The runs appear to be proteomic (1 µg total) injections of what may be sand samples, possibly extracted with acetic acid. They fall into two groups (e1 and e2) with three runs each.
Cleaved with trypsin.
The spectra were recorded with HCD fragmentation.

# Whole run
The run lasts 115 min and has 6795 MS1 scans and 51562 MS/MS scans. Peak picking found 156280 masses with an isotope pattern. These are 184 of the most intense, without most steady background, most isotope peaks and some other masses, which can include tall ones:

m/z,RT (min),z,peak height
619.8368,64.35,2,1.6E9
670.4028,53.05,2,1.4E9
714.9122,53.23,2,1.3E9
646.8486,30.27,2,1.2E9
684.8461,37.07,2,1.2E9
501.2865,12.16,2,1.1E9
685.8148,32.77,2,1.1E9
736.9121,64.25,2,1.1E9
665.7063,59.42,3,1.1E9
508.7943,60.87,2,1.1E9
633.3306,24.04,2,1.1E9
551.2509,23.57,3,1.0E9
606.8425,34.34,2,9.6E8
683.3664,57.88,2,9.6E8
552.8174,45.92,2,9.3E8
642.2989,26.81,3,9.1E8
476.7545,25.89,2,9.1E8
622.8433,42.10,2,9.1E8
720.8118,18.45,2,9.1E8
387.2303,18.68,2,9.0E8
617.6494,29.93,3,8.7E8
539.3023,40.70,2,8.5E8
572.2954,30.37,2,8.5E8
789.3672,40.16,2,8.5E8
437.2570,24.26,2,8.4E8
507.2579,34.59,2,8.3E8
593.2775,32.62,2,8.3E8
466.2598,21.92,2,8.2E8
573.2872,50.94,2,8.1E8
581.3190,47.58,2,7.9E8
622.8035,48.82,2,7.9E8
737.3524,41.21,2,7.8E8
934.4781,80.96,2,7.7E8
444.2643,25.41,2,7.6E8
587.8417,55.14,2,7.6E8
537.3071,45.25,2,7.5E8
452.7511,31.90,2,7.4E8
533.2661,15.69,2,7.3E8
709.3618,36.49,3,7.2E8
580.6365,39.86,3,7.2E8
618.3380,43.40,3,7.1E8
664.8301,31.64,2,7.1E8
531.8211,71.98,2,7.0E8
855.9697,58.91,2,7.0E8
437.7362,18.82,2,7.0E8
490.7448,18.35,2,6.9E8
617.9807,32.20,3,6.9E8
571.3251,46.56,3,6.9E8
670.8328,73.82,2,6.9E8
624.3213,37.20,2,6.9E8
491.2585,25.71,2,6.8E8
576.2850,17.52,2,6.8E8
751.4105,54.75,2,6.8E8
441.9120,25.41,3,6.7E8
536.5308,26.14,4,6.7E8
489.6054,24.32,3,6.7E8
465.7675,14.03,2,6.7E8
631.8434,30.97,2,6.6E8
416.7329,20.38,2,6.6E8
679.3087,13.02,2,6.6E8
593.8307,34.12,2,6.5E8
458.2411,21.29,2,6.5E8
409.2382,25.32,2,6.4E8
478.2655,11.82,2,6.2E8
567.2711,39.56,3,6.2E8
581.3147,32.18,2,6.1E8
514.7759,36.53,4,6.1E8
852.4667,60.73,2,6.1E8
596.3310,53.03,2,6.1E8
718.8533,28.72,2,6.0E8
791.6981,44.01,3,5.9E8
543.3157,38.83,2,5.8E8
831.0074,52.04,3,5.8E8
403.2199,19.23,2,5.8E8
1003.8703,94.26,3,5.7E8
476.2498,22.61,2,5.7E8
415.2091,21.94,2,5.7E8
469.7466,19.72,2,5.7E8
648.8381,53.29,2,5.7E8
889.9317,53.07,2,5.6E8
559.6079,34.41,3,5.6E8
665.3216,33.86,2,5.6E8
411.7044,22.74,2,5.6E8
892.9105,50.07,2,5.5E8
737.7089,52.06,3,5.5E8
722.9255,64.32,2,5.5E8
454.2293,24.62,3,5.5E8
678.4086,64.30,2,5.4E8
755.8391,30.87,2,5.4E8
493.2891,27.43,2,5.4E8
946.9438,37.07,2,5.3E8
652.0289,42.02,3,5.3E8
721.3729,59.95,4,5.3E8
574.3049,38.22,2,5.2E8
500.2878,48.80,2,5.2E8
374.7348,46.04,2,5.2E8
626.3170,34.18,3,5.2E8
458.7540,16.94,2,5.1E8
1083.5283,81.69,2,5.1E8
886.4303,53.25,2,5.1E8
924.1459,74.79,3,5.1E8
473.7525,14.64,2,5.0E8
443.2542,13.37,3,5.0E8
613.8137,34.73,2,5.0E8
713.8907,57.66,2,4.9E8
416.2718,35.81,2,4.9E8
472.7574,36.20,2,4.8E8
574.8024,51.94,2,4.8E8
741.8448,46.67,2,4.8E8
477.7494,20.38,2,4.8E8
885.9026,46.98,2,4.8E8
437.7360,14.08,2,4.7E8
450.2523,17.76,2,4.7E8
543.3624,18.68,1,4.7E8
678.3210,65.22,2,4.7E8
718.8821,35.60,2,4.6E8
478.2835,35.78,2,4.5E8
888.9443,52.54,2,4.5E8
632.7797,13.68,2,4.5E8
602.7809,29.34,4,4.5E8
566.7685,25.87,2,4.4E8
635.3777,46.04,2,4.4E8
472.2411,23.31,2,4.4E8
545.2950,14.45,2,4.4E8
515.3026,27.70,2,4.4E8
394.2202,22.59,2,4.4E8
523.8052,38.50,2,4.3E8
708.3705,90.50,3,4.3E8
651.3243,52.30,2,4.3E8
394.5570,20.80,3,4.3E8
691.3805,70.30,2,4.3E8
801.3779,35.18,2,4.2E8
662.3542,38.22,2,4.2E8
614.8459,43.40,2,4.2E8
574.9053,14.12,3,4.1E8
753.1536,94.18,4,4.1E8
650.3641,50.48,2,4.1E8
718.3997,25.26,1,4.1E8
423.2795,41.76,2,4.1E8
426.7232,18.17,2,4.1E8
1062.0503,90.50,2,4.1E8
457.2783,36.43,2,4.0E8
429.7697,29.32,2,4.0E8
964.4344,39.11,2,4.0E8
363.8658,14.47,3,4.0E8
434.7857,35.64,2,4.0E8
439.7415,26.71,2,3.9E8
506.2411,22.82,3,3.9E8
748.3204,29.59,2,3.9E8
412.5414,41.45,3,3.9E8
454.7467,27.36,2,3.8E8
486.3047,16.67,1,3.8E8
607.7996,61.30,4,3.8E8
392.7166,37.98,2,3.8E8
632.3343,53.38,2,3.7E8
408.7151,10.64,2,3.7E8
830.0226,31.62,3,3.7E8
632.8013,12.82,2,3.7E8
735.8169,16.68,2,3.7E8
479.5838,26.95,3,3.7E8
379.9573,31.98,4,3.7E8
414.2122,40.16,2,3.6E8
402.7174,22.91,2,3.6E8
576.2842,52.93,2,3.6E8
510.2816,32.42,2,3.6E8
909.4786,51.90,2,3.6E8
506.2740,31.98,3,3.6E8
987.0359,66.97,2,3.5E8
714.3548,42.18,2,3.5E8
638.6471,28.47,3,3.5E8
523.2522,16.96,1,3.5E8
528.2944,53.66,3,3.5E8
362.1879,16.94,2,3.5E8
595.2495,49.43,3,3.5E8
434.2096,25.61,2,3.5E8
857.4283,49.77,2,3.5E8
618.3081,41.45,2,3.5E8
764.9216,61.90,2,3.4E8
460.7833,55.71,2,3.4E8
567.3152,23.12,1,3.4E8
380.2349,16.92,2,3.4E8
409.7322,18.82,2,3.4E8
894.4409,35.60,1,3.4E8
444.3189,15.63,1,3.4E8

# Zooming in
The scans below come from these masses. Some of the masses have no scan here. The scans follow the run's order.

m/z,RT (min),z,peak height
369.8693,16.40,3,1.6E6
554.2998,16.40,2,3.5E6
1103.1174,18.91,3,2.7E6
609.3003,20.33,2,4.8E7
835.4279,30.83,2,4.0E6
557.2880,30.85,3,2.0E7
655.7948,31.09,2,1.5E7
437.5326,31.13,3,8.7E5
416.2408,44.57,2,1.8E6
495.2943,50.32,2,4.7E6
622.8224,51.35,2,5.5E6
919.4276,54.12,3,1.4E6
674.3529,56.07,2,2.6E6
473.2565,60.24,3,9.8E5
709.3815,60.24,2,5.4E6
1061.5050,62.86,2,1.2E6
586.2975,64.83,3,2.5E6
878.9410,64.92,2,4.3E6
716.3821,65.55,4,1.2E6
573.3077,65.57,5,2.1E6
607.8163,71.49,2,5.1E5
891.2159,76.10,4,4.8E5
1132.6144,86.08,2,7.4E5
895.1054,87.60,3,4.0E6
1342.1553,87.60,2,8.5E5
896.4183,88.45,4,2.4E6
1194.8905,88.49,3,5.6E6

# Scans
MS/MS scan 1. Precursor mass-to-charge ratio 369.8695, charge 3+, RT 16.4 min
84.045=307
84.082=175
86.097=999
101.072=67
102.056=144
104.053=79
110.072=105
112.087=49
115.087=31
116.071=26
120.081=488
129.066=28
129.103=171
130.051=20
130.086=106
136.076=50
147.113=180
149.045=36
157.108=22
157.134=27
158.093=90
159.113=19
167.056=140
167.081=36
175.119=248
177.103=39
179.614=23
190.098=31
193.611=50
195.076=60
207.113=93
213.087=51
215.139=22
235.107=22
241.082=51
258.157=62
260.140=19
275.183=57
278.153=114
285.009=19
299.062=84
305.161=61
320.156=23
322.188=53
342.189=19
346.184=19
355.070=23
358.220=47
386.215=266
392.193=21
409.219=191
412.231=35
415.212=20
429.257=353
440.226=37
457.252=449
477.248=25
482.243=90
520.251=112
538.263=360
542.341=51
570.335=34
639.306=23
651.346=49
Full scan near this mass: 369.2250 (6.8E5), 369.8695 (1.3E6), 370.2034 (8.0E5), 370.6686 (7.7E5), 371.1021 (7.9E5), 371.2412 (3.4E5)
Ion assignments: 175.119 is y1; 322.188 is y2; 409.219 is y3; 538.263 is y4; 651.346 is y5; 258.157 is b2; 386.215 is b3; 193.611 is b3++; 457.252 is b4; 570.335 is b5; 157.108 is y1-H2O; 158.093 is y1-NH3; 305.161 is y2-NH3; 392.193 is y3-NH3; 520.251 is y4-H2O; 440.226 is b4-NH3; 358.220 is a3; 429.257 is a4; 542.341 is a5; 207.113 is SF-CO internal; 235.107 is SF internal; 84.045 is E-H2O immonium; 86.097 is L/I immonium; 101.072 is Q immonium; 102.056 is E immonium; 112.087 is R-NH3 immonium; 120.081 is F immonium
Candidate peptides:
  RTQAIESFR (0.99)

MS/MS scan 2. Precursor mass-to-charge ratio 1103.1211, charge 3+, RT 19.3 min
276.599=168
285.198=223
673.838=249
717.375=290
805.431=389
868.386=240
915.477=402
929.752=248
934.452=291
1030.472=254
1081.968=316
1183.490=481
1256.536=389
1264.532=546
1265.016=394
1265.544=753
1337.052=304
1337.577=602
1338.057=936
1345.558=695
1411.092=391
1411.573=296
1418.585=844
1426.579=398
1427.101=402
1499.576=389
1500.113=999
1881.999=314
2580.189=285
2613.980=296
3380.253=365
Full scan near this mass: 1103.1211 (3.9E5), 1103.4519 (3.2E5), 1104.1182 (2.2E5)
Ion assignments: nothing assigned
Candidate peptides: no reliable match

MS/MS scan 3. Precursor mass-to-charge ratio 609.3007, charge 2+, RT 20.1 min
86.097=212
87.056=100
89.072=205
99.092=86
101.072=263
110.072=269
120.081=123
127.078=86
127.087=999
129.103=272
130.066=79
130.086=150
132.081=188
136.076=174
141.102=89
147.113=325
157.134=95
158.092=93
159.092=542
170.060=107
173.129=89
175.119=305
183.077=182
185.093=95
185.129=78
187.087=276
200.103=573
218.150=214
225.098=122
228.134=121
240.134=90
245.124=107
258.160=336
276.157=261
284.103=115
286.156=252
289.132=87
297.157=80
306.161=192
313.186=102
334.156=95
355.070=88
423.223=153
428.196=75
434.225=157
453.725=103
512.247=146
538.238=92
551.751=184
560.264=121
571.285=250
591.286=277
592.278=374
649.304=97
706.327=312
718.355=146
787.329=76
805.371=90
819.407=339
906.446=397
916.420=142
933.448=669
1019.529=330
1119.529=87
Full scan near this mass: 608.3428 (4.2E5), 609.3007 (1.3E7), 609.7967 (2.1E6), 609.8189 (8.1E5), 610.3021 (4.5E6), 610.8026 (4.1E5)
Ion assignments: nothing assigned
Candidate peptides: none found

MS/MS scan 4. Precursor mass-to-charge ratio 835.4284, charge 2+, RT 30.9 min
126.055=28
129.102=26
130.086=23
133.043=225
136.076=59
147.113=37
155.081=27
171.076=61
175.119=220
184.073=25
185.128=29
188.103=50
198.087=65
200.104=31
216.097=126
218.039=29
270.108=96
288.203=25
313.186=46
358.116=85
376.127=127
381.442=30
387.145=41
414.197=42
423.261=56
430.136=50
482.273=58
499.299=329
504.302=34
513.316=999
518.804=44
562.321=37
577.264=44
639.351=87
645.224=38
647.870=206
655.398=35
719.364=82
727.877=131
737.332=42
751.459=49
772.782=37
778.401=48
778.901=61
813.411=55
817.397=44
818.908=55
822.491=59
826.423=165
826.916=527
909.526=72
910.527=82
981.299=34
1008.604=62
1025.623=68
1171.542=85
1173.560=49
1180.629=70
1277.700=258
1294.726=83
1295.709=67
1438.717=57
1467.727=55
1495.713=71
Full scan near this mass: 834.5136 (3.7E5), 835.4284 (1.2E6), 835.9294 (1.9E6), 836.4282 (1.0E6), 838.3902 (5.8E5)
Ion assignments: 175.119 is y1; 288.203 is y2; 499.299 is y5; 655.398 is y6; 1025.623 is y10; 513.316 is y10++; 1294.726 is y13; 647.870 is y13++; 727.877 is y14++; 778.401 is y15++; 216.097 is b2; 376.127 is b3; 645.224 is b6; 1171.542 is b11; 1495.713 is b15; 482.273 is y5-NH3; 751.459 is y7-NH3; 822.491 is y8-NH3; 909.526 is y9-NH3; 1008.604 is y10-NH3; 504.302 is y10-H2O++; 562.321 is y11-NH3++; 1180.629 is y12-NH3; 1277.700 is y13-NH3; 639.351 is y13-NH3++; 719.364 is y14-NH3++; 198.087 is b2-H2O; 358.116 is b3-H2O; 577.264 is b11-H2O++; 188.103 is a2; 1467.727 is a15; 826.423 is prec-H2O++; 826.916 is prec-NH3++; 155.081 is PG internal; 185.128 is AL internal; 270.108 is PGD internal; 430.136 is C(+57.02)PGD internal; 133.043 is C(cam) immonium; 778.901 is y15++ isotope; 910.527 is y9-NH3 isotope
Candidate peptides:
  NTC(+57.02)PGDVSALRPGGIR (0.99)

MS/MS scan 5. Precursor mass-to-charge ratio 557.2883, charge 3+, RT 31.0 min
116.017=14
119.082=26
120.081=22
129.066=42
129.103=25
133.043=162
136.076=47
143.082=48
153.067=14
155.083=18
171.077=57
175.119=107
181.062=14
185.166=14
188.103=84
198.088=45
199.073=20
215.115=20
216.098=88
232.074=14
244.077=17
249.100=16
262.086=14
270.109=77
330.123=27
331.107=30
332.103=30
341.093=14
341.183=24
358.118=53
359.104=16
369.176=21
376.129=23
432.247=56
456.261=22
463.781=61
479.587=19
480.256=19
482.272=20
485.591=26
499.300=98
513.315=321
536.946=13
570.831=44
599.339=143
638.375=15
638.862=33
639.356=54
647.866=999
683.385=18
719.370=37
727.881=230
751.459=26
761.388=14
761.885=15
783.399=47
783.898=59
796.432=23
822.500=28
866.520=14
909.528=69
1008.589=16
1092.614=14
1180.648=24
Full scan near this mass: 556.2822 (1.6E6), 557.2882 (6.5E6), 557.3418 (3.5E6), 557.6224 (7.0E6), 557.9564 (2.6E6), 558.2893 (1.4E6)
The same neutral mass as scan 4, at another charge and at about the same time. Shared peaks include that scan's b2, b3, y1, y5, y10++, y13++ and y14++.
Ion assignments: 175.119 is y1; 499.300 is y5; 463.781 is y9++; 513.315 is y10++; 570.831 is y11++; 599.339 is y12++; 647.866 is y13++; 432.247 is y13+++; 727.881 is y14++; 485.591 is y14+++; 216.098 is b2; 376.129 is b3; 482.272 is y5-NH3; 638.375 is y6-NH3; 751.459 is y7-NH3; 822.500 is y8-NH3; 909.528 is y9-NH3; 1008.589 is y10-NH3; 1180.648 is y12-NH3; 638.862 is y13-H2O++; 639.356 is y13-NH3++; 719.370 is y14-NH3++; 198.088 is b2-H2O; 199.073 is b2-NH3; 358.118 is b3-H2O; 359.104 is b3-NH3; 188.103 is a2; 155.083 is PG internal; 244.077 is TC(+57.02)-H2O internal; 262.086 is TC(+57.02) internal; 270.109 is PGD internal; 369.176 is PGDV internal; 133.043 is C(cam) immonium
Candidate peptides:
  NTC(+57.02)PGDVSALRPGGIR (0.99)

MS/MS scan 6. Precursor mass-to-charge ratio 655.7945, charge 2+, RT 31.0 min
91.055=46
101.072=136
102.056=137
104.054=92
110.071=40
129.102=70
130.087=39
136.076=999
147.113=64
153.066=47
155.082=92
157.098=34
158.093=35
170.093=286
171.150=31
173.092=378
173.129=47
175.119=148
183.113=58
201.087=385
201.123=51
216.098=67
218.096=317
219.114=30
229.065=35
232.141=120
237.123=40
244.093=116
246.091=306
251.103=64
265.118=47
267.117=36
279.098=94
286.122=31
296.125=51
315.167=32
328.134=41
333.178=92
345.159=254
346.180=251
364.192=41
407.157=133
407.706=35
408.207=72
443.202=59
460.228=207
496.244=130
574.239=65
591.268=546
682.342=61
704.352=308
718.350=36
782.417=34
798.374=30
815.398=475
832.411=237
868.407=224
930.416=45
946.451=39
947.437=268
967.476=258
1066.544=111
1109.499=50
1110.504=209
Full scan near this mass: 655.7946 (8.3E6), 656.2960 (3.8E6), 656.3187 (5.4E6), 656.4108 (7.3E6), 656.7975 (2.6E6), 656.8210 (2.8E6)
Ion assignments: 175.119 is y1; 460.228 is y4; 591.268 is y5; 704.352 is y6; 832.411 is y7; 947.437 is y8; 1110.504 is y9; 201.087 is b2; 158.093 is y1-NH3; 443.202 is y4-NH3; 574.239 is y5-NH3; 930.416 is y8-NH3; 173.092 is a2; 216.098 is DQ-CO internal; 244.093 is DQ internal; 251.103 is YD-CO internal; 279.098 is YD internal; 407.157 is YDQ internal; 101.072 is Q immonium; 102.056 is E immonium; 104.054 is M immonium; 136.076 is Y immonium
Candidate peptides:
  AEYDQIMNGNR (0.99)
Probably mixed in: NMVVGESVYGEK [z=2] - 147.113 is y1; 246.091 is b2; 333.178 is y3; 345.159 is b3; 496.244 is y4; 682.342 is y6; 868.407 is y8; 967.476 is y9; 1066.544 is y10

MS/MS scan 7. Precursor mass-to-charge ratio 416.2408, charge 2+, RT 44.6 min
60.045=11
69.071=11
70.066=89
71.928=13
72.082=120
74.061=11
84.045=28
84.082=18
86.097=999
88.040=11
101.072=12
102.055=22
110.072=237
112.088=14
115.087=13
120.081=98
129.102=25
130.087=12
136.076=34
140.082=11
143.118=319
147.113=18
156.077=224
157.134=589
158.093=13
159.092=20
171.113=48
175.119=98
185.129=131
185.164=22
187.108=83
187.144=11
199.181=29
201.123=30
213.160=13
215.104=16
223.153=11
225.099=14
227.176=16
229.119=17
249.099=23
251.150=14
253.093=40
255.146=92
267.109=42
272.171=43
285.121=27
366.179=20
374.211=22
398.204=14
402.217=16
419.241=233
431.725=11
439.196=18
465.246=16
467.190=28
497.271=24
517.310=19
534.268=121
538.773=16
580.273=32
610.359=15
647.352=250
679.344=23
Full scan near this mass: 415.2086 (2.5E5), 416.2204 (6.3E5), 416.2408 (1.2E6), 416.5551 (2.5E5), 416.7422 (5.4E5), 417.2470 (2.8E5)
Ion assignments: 175.119 is y1; 272.171 is y2; 419.241 is y3; 534.268 is y4; 647.352 is y5; 185.129 is b2; 158.093 is y1-NH3; 255.146 is y2-NH3; 402.217 is y3-NH3; 157.134 is a2; 199.181 is IL-CO internal; 201.123 is LD-CO internal; 227.176 is IL internal; 229.119 is LD internal; 70.066 is P immonium; 86.097 is L/I immonium; 88.040 is D immonium; 112.088 is R-NH3 immonium; 120.081 is F immonium
Candidate peptides:
  AILDFPR (0.95)

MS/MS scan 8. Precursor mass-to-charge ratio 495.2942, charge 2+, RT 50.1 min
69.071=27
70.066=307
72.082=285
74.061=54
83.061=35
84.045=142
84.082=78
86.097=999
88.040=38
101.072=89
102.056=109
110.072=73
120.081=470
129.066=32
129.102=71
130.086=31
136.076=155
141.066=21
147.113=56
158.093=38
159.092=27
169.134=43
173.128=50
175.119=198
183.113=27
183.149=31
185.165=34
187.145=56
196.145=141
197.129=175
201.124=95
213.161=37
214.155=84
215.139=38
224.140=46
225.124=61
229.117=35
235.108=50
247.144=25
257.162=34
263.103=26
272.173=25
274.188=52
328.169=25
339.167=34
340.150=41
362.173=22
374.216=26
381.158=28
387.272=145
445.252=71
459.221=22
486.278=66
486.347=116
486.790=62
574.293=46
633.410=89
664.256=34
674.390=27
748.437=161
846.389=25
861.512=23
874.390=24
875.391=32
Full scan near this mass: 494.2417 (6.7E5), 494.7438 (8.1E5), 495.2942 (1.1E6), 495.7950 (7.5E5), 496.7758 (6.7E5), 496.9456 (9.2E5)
Ion assignments: 175.119 is y1; 274.188 is y2; 387.272 is y3; 633.410 is y5; 748.437 is y6; 158.093 is y1-NH3; 257.162 is y2-NH3; 224.140 is b2-H2O; 225.124 is b2-NH3; 339.167 is b3-H2O; 340.150 is b3-NH3; 101.072 is a1; 214.155 is a2; 185.165 is VI-CO internal; 201.124 is LD-CO internal; 213.161 is VI internal; 229.117 is LD internal; 235.108 is DF-CO internal; 247.144 is FV internal; 263.103 is DF internal; 362.173 is DFV internal; 72.082 is V immonium; 84.045 is Q-NH3 immonium; 86.097 is L/I immonium; 88.040 is D immonium; 120.081 is F immonium
Candidate peptides:
  QLDFVIVR (0.99)

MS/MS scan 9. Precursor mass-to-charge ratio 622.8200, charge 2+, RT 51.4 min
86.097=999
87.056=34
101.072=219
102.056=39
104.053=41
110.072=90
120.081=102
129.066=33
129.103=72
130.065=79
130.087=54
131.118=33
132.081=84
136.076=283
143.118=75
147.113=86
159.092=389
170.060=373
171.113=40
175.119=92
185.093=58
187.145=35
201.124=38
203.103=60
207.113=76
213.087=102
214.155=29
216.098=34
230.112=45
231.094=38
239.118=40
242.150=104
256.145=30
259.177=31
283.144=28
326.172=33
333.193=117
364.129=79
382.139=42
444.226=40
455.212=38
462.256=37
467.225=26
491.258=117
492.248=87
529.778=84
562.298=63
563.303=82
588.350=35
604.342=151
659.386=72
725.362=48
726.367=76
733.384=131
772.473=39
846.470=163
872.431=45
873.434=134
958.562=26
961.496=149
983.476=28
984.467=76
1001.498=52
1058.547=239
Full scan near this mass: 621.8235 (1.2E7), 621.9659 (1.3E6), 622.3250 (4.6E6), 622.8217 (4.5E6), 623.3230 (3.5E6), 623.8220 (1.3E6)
Ion assignments: 175.119 is y1; 491.258 is y4; 604.342 is y5; 733.384 is y6; 846.470 is y7; 961.496 is y8; 1058.547 is y9; 529.778 is y9++; 256.145 is a2; 185.093 is PD-CO internal; 201.124 is LS internal; 213.087 is PD internal; 216.098 is SQ internal; 230.112 is QT internal; 326.172 is PDL internal; 455.212 is PDLE internal; 86.097 is L/I immonium; 101.072 is Q immonium; 102.056 is E immonium; 159.092 is W immonium
Candidate peptides:
  WPDLELSQTR (0.99)
Probably mixed in: AGIQFYTQWK [z=2] - 129.066 is b2; 147.113 is y1; 242.150 is b3; 333.193 is y2; 562.298 is y4; 725.362 is y5; 872.431 is y6

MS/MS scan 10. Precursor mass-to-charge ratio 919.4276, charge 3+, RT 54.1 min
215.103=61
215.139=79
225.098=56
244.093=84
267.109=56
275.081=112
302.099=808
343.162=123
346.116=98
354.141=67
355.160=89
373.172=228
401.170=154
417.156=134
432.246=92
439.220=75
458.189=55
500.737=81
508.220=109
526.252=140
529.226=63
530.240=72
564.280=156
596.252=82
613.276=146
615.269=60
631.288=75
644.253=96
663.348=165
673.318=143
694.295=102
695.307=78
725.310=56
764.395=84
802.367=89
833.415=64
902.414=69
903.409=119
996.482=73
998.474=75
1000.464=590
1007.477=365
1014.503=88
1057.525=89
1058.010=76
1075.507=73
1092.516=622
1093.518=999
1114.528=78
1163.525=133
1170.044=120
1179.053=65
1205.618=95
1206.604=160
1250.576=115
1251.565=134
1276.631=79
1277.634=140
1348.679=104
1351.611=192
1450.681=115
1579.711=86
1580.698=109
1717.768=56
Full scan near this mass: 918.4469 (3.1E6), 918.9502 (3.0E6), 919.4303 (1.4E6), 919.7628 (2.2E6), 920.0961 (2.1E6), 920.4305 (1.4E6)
Ion assignments: 439.220 is y3; 526.252 is y4; 673.318 is y5; 802.367 is y6; 903.409 is y7; 1000.464 is y8; 500.737 is y8++; 1163.525 is y9; 1250.576 is y10; 1351.611 is y11; 1450.681 is y12; 1579.711 is y13; 902.414 is y15++; 1007.477 is y17++; 1114.528 is y19++; 302.099 is b3; 401.170 is b4; 529.226 is b5; 644.253 is b6; 998.474 is y17-H2O++; 1170.044 is y20-NH3++; 725.310 is b7-H2O; 373.172 is a4; 215.103 is DV internal; 225.098 is SH internal; 244.093 is QD internal; 267.109 is HE internal; 343.162 is DVQ internal; 354.141 is SHE internal; 458.189 is DDVQ internal; 564.280 is PLSHE internal; 663.348 is PLSHEV internal
Candidate peptides:
  ADDVQDVPLSHEVTSYPTEFSYEK (0.99)

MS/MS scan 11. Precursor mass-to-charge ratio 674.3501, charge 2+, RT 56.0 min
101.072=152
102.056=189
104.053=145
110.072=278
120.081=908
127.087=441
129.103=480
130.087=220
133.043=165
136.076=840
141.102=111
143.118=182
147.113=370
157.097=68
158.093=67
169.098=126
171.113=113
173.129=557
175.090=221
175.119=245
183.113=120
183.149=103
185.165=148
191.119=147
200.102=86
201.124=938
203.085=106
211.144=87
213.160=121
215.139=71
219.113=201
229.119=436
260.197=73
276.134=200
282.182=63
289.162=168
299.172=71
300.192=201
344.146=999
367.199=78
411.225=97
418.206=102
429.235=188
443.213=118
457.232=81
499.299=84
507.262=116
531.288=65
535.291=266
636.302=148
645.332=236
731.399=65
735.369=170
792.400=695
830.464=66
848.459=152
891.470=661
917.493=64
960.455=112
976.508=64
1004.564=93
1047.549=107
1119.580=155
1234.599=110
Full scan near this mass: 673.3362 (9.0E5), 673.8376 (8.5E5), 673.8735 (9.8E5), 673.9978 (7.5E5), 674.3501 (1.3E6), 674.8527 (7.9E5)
Ion assignments: 175.119 is y1; 289.162 is y2; 418.206 is y3; 531.288 is y4; 645.332 is y5; 792.400 is y6; 891.470 is y7; 1119.580 is y9; 1234.599 is y10; 229.119 is b2; 344.146 is b3; 457.232 is b4; 158.093 is y1-NH3; 201.124 is a2; 429.235 is a4; 185.165 is IV-CO internal; 213.160 is IV internal; 443.213 is DDIV internal; 102.056 is E immonium; 120.081 is F immonium
Candidate peptides:
  IDDIVFNLENR (0.99)

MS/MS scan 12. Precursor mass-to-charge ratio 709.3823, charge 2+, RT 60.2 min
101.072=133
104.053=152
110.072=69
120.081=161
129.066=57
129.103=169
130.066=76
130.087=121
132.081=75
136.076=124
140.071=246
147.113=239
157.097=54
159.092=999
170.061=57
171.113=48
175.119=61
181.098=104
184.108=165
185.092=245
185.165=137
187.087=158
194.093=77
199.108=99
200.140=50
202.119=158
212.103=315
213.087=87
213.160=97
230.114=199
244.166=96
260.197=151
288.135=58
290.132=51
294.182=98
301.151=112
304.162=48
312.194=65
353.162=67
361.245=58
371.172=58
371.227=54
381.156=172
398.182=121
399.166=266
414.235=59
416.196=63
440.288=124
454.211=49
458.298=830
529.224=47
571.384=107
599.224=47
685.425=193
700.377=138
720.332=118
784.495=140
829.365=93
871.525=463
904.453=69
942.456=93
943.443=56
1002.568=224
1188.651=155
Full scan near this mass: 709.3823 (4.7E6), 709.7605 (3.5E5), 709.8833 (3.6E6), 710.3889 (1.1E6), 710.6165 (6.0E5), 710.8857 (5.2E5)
Ion assignments: 147.113 is y1; 260.197 is y2; 361.245 is y3; 458.298 is y4; 571.384 is y5; 685.425 is y6; 784.495 is y7; 871.525 is y8; 1002.568 is y9; 1188.651 is y10; 230.114 is b2; 416.196 is b3; 129.103 is y1-H2O; 130.087 is y1-NH3; 440.288 is y4-H2O; 212.103 is b2-H2O; 213.087 is b2-NH3; 398.182 is b3-H2O; 399.166 is b3-NH3; 529.224 is b4-H2O; 829.365 is b7-H2O; 942.456 is b8-H2O; 943.443 is b8-NH3; 101.072 is a1; 202.119 is a2; 700.377 is prec-H2O++; 171.113 is PT-CO internal; 181.098 is PT-H2O internal; 199.108 is PT internal; 288.135 is TW internal; 294.182 is LPT-H2O internal; 301.151 is SVN internal; 312.194 is LPT internal; 414.235 is SVNL internal; 104.053 is M immonium; 159.092 is W immonium
Candidate peptides:
  QTWMSVNLPTIK (0.99)

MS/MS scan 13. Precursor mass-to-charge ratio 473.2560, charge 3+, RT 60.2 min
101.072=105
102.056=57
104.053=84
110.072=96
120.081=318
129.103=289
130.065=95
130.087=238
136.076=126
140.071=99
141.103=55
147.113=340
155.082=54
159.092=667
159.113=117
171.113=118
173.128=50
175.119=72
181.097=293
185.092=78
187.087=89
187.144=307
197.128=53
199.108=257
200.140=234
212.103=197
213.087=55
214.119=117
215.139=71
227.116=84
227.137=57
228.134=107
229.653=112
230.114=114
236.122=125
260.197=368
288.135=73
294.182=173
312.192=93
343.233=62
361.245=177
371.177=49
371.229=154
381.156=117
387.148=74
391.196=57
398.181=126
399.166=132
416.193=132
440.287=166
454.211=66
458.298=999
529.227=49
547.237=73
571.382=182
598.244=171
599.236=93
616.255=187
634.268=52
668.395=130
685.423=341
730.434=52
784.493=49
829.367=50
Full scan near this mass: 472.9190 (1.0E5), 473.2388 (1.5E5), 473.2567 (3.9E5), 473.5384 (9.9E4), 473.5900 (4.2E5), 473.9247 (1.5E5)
Same neutral mass as scan 12, at another charge and at about the same time. The peaks in common include that scan's b3, y1, y2, y3, y4, y5, y6 and y7.
Ion assignments: 147.113 is y1; 260.197 is y2; 361.245 is y3; 458.298 is y4; 229.653 is y4++; 571.382 is y5; 685.423 is y6; 784.493 is y7; 230.114 is b2; 416.193 is b3; 547.237 is b4; 634.268 is b5; 129.103 is y1-H2O; 130.087 is y1-NH3; 343.233 is y3-H2O; 440.287 is y4-H2O; 668.395 is y6-NH3; 212.103 is b2-H2O; 213.087 is b2-NH3; 398.181 is b3-H2O; 399.166 is b3-NH3; 529.227 is b4-H2O; 616.255 is b5-H2O; 829.367 is b7-H2O; 101.072 is a1; 171.113 is PT-CO internal; 181.097 is PT-H2O internal; 187.144 is TI-CO internal; 197.128 is TI-H2O internal; 199.108 is PT internal; 200.140 is NL-CO internal; 214.119 is VN internal; 215.139 is TI internal; 228.134 is NL internal; 288.135 is TW internal; 294.182 is LPT-H2O internal; 312.192 is LPT internal; 104.053 is M immonium; 159.092 is W immonium
Candidate peptides:
  QTWMSVNLPTIK (0.99)

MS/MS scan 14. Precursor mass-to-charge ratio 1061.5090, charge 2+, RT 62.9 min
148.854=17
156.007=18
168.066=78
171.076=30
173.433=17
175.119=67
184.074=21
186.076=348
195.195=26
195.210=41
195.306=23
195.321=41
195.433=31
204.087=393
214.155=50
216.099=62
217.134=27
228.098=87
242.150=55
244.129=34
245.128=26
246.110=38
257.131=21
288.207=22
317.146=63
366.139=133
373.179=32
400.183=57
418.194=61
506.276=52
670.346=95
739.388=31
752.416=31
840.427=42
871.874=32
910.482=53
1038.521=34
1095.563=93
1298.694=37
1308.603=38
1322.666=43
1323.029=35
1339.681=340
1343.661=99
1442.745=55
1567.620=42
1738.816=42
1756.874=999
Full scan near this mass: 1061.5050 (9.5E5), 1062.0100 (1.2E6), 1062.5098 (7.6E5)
Ion assignments: 175.119 is y1; 506.276 is y4; 752.416 is y6; 910.482 is y8; 1095.563 is y10; 1339.681 is y12; 670.346 is y12++; 246.110 is b3; 317.146 is b4; 418.194 is b5; 1322.666 is y12-NH3; 228.098 is b3-H2O; 400.183 is b5-H2O; 168.066 is oxonium HexNAc-2H2O; 186.076 is oxonium HexNAc-H2O; 204.087 is oxonium HexNAc; 366.139 is oxonium HexHexNAc; 1756.874 is Y0; 216.099 is QS internal; 217.134 is PF-CO internal; 244.129 is AAT internal; 245.128 is PF internal
Candidate peptides:
  SSAATPFGQSAFVSMLR and O-linked sugar of composition HexNAc1Hex1 (+365.132 Da), position not fixed by the fragments (0.90)

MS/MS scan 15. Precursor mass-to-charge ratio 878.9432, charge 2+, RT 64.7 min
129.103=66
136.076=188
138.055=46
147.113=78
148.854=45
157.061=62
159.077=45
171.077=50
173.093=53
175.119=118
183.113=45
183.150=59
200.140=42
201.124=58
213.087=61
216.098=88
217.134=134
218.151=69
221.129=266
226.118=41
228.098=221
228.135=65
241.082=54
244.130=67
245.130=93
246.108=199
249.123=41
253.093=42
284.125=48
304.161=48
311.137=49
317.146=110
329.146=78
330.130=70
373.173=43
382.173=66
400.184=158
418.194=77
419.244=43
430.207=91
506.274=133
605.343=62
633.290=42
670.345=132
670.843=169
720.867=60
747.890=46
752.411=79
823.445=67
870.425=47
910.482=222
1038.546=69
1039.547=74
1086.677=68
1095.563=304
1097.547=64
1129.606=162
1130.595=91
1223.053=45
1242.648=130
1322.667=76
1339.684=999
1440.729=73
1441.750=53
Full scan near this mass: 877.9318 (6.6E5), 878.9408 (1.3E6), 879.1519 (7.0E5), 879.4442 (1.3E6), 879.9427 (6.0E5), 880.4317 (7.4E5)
Ion assignments: 175.119 is y1; 419.244 is y3; 506.274 is y4; 605.343 is y5; 752.411 is y6; 823.445 is y7; 910.482 is y8; 1038.546 is y9; 1095.563 is y10; 1339.684 is y12; 670.345 is y12++; 1440.729 is y13; 720.867 is y13++; 246.108 is b3; 317.146 is b4; 418.194 is b5; 1322.667 is y12-NH3; 157.061 is b2-H2O; 228.098 is b3-H2O; 400.184 is b5-H2O; 870.425 is prec-NH3++; 159.077 is SA internal; 173.093 is AT internal; 216.098 is QS internal; 217.134 is PF-CO internal; 226.118 is AAT-H2O internal; 244.130 is AAT internal; 245.130 is PF internal; 430.207 is PFGQ internal; 670.843 is y12++ isotope; 1039.547 is y9 isotope
Candidate peptides:
  SSAATPFGQSAFVSMLR (0.99)

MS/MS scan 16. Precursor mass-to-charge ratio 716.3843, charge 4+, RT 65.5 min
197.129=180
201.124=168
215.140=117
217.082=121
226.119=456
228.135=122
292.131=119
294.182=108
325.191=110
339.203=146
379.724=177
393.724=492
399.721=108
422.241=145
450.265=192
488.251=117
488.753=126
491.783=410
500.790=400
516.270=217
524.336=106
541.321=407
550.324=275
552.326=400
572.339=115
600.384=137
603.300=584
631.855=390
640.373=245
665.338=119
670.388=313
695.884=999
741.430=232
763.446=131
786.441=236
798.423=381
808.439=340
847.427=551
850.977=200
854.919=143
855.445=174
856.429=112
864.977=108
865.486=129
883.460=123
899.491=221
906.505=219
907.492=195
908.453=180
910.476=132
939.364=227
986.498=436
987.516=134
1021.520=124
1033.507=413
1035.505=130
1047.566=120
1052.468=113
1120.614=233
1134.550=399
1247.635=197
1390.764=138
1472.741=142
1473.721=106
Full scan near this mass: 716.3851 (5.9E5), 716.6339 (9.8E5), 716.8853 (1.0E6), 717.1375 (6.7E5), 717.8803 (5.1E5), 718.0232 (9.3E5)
Ion assignments: 516.270 is y4; 603.300 is y5; 847.427 is y7; 1033.507 is y8; 1134.550 is y9; 1247.635 is y10; 1472.741 is y12; 552.326 is b5; 325.191 is b6++; 786.441 is b7; 393.724 is b7++; 450.265 is b8++; 500.790 is b9++; 550.324 is b10++; 631.855 is b11++; 1390.764 is b12; 695.884 is b12++; 808.439 is b14++; 864.977 is b15++; 491.783 is b9-H2O++; 541.321 is b10-H2O++; 906.505 is b16-H2O++; 197.129 is LT-H2O internal; 201.124 is TV internal; 215.140 is LT internal; 226.119 is QP internal; 292.131 is YQ internal; 339.203 is PQL internal; 488.251 is VYQP internal; 865.486 is b15++ isotope
Candidate peptides:
  NRPIAPHLTVYQPQLTWMLSGFHR (0.99)

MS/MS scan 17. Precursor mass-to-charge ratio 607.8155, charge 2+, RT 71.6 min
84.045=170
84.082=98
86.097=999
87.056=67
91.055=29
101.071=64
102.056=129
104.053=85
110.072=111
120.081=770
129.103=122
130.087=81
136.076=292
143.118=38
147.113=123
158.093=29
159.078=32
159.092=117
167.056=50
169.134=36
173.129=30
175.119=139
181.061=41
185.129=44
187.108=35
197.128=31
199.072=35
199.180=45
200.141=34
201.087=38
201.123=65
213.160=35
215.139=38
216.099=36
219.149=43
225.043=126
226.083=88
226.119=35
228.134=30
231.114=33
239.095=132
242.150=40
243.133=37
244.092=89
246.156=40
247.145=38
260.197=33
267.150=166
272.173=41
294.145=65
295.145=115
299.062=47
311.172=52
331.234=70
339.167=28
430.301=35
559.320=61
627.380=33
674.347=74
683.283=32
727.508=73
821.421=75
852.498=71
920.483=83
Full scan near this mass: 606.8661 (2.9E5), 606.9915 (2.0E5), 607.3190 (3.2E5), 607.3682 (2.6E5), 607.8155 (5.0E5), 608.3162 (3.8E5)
Ion assignments: 175.119 is y1; 246.156 is y2; 559.320 is y5; 674.347 is y6; 821.421 is y7; 920.483 is y8; 295.145 is b2; 158.093 is y1-NH3; 267.150 is a2; 185.129 is AL internal; 201.087 is EA internal; 215.139 is LE-CO internal; 219.149 is FV-CO internal; 243.133 is LE internal; 247.145 is FV internal; 84.045 is E-H2O immonium; 86.097 is L/I immonium; 102.056 is E immonium; 120.081 is F immonium
Candidate peptides:
  FFVFDALEAR (0.99)

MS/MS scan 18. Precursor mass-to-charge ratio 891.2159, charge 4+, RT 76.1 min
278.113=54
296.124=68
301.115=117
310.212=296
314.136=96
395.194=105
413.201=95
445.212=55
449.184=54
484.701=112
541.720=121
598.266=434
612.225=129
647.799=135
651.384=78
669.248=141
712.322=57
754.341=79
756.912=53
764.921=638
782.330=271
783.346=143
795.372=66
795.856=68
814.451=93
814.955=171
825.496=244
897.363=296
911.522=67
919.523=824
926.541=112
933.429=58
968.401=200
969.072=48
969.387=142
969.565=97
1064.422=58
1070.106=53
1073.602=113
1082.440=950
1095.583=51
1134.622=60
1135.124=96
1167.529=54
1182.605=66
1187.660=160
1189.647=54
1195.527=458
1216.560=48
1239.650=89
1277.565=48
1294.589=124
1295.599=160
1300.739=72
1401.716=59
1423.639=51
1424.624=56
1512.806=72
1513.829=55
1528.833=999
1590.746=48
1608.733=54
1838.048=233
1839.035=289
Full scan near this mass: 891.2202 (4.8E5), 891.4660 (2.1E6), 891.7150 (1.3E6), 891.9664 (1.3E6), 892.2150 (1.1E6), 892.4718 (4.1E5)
Ion assignments: 825.496 is y7; 926.541 is y8; 1073.602 is y9; 1187.660 is y10; 1300.739 is y11; 1528.833 is y13; 764.921 is y13++; 814.451 is y14++; 1838.048 is y16; 919.523 is y16++; 1070.106 is y19++; 1134.622 is y20++; 612.225 is b5; 669.248 is b6; 782.330 is b7; 897.363 is b8; 449.184 is b8++; 968.401 is b9; 484.701 is b9++; 1082.440 is b10; 541.720 is b10++; 1195.527 is b11; 598.266 is b11++; 1294.589 is b12; 647.799 is b12++; 1423.639 is b13; 712.322 is b13++; 1064.422 is b10-H2O; 1277.565 is b12-NH3; 754.341 is b14-NH3++; 1167.529 is a11; 301.115 is DAN internal; 310.212 is VPL internal; 814.955 is y14++ isotope; 1135.124 is y20++ isotope; 1295.599 is b12 isotope
Candidate peptides:
  HTDEEGIDANIVETTVPLVPMLNFTPNRPTIK (0.99)

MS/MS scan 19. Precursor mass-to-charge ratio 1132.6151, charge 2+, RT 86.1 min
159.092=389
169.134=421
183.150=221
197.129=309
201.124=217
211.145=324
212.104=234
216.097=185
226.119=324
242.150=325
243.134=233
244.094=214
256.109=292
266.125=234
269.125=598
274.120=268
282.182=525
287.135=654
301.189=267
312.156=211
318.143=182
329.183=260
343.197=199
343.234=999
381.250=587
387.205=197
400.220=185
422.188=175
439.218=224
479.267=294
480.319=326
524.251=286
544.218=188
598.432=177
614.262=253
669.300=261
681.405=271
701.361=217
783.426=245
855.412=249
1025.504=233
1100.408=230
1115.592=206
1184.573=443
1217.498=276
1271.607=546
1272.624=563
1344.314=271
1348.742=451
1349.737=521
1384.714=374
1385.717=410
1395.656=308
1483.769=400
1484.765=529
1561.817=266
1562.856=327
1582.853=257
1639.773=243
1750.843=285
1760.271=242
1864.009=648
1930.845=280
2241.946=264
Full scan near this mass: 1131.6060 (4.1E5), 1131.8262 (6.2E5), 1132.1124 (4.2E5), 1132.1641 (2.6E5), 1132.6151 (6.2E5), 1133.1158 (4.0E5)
Ion assignments: 439.218 is y3; 669.300 is y5; 1184.573 is y10; 1271.607 is y11; 1384.714 is y12; 1483.769 is y13; 1582.853 is y14; 1864.009 is y17; 287.135 is b3; 400.220 is b4; 681.405 is b7; 422.188 is y3-NH3; 269.125 is b3-H2O; 479.267 is b5-H2O; 282.182 is PLA internal; 329.183 is SQI internal; 381.250 is PLAV internal; 480.319 is PLAVV internal; 1385.717 is y12 isotope; 1484.765 is y13 isotope
Candidate peptides:
  ASQIPLAVVISPFASLTEYEK isolated at M+1 (0.90)

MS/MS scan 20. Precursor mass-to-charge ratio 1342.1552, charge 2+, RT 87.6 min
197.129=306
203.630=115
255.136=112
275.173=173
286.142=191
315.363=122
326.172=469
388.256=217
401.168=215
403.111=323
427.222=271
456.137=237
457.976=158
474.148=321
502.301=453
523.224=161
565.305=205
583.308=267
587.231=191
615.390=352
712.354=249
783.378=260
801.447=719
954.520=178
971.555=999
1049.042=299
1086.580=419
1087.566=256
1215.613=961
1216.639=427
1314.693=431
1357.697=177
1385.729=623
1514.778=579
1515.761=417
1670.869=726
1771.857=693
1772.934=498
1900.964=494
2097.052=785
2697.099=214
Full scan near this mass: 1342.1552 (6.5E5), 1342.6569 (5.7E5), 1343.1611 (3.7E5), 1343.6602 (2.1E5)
Ion assignments: 275.173 is y3; 388.256 is y4; 502.301 is y5; 615.390 is y6; 801.447 is y8; 971.555 is y10; 1086.580 is y11; 1215.613 is y12; 1314.693 is y13; 1385.729 is y14; 1514.778 is y15; 1670.869 is y17; 1900.964 is y19; 2097.052 is y21; 1049.042 is y21++; 286.142 is b3; 401.168 is b4; 587.231 is b6; 954.520 is y10-NH3; 197.129 is PV internal; 326.172 is PVE internal; 403.111 is DGDD internal; 427.222 is PVET internal; 583.308 is PVETGV internal
Candidate peptides:
  IDGDDAPVETGVEAVEDGLGELNLGAK (0.99)

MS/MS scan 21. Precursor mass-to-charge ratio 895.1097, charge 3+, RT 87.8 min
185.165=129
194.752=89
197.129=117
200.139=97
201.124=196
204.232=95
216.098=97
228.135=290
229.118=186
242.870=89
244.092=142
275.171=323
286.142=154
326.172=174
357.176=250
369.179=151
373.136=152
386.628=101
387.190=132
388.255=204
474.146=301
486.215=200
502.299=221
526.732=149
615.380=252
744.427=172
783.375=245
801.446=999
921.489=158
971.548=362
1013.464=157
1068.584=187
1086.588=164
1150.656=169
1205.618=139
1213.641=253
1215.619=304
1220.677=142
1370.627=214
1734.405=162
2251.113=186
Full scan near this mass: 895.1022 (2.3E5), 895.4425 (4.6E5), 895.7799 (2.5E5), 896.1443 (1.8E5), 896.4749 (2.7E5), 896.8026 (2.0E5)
The same neutral mass as scan 20, at another charge and at about the same time. The peaks in common include scan 20's y3, y4, y5, y6, y8, y10, y11 and y12.
Ion assignments: 275.171 is y3; 388.255 is y4; 502.299 is y5; 615.380 is y6; 744.427 is y7; 801.446 is y8; 971.548 is y10; 1086.588 is y11; 1215.619 is y12; 229.118 is b2; 286.142 is b3; 200.139 is y2-H2O; 201.124 is a2; 197.129 is PV internal; 228.135 is LN internal; 326.172 is PVE internal; 357.176 is ELN internal; 387.190 is VETG internal
Candidate peptides:
  IDGDDAPVETGVEAVEDGLGELNLGAK (0.90)

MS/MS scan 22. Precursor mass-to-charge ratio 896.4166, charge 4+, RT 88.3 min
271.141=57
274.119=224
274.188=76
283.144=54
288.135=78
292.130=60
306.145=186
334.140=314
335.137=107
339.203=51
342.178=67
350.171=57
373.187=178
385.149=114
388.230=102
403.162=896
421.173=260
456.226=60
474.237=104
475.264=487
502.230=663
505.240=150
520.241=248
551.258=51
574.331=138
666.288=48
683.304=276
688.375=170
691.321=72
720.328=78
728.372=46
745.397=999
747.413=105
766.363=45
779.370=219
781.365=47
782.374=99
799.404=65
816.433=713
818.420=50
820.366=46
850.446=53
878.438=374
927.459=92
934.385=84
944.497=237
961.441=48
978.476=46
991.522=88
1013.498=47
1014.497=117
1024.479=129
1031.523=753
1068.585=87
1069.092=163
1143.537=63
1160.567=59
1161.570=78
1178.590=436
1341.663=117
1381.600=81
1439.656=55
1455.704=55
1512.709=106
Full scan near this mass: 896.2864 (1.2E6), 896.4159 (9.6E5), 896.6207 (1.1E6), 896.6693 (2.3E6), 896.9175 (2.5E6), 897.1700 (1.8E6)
Ion assignments: 274.188 is y2; 388.230 is y3; 475.264 is y4; 574.331 is y5; 688.375 is y6; 745.397 is y7; 816.433 is y8; 944.497 is y9; 1031.523 is y10; 1178.590 is y11; 1341.663 is y12; 1455.704 is y13; 1512.709 is y14; 334.140 is b3; 421.173 is b4; 520.241 is b5; 683.304 is b6; 782.374 is b7; 1024.479 is b10; 728.372 is y7-NH3; 799.404 is y8-NH3; 927.459 is y9-NH3; 1014.497 is y10-NH3; 1161.570 is y11-NH3; 403.162 is b4-H2O; 502.230 is b5-H2O; 306.145 is a3; 271.141 is VGN internal; 274.119 is GFS-H2O internal; 292.130 is GFS internal; 335.137 is GNY internal; 342.178 is VGNA internal; 350.171 is SVY internal; 373.187 is PFQ internal; 474.237 is PFQT internal
Candidate peptides:
  (+42.01)-SGFSVYVGNAPFQTTEDDLGNYFSQAGNVSNVR (0.99)

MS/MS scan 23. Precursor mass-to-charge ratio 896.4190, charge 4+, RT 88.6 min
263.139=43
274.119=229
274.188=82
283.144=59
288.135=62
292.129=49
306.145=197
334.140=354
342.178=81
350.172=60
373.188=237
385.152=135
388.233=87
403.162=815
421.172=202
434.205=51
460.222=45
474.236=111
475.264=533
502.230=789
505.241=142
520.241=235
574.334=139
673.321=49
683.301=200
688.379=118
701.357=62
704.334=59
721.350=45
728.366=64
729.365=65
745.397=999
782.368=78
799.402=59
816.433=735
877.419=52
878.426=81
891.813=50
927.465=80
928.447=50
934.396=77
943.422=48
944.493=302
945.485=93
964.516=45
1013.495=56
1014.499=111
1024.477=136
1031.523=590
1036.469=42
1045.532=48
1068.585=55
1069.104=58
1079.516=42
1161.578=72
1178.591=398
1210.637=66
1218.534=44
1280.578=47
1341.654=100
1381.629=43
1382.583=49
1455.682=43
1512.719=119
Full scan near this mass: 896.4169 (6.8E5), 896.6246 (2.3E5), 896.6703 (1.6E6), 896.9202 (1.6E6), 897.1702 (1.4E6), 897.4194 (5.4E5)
Same precursor as scan 22 and at about the same time. The peaks in common include scan 22's y7, y8, y9, y10, y11, y12, y13 and y14.
Ion assignments: 274.188 is y2; 388.233 is y3; 475.264 is y4; 574.334 is y5; 688.379 is y6; 745.397 is y7; 816.433 is y8; 944.493 is y9; 1031.523 is y10; 1178.591 is y11; 1341.654 is y12; 1455.682 is y13; 1512.719 is y14; 334.140 is b3; 421.172 is b4; 520.241 is b5; 683.301 is b6; 782.368 is b7; 1024.477 is b10; 799.402 is y8-NH3; 927.465 is y9-NH3; 1014.499 is y10-NH3; 1161.578 is y11-NH3; 403.162 is b4-H2O; 502.230 is b5-H2O; 306.145 is a3; 263.139 is VY internal; 274.119 is GFS-H2O internal; 292.129 is GFS internal; 342.178 is VGNA internal; 350.172 is SVY internal; 373.188 is PFQ internal; 434.205 is YVGN internal; 474.236 is PFQT internal
Candidate peptides:
  (+42.01)-SGFSVYVGNAPFQTTEDDLGNYFSQAGNVSNVR (0.99)

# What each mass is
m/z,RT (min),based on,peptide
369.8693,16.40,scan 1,RTQAIESFR
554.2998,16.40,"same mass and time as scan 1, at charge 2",RTQAIESFR
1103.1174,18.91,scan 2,not assigned
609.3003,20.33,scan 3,not assigned
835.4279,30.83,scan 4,NTC(+57.02)PGDVSALRPGGIR
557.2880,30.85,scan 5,NTC(+57.02)PGDVSALRPGGIR
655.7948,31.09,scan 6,AEYDQIMNGNR
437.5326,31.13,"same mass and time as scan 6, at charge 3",AEYDQIMNGNR
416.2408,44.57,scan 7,AILDFPR
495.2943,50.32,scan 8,QLDFVIVR
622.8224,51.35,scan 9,WPDLELSQTR
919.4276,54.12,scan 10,ADDVQDVPLSHEVTSYPTEFSYEK
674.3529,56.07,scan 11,IDDIVFNLENR
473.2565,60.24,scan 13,QTWMSVNLPTIK
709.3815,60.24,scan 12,QTWMSVNLPTIK
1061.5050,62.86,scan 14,"SSAATPFGQSAFVSMLR, carrying O-linked sugar of composition HexNAc1Hex1 (+365.132 Da) at an undetermined site"
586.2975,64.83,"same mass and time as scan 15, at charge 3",SSAATPFGQSAFVSMLR
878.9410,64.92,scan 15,SSAATPFGQSAFVSMLR
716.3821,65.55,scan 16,NRPIAPHLTVYQPQLTWMLSGFHR
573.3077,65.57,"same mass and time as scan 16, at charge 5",NRPIAPHLTVYQPQLTWMLSGFHR
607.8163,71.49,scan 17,FFVFDALEAR
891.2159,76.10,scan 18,HTDEEGIDANIVETTVPLVPMLNFTPNRPTIK
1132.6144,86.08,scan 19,ASQIPLAVVISPFASLTEYEK isolated at M+1
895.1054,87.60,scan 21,IDGDDAPVETGVEAVEDGLGELNLGAK
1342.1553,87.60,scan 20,IDGDDAPVETGVEAVEDGLGELNLGAK
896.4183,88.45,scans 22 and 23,(+42.01)-SGFSVYVGNAPFQTTEDDLGNYFSQAGNVSNVR
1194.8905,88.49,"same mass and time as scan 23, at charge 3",(+42.01)-SGFSVYVGNAPFQTTEDDLGNYFSQAGNVSNVR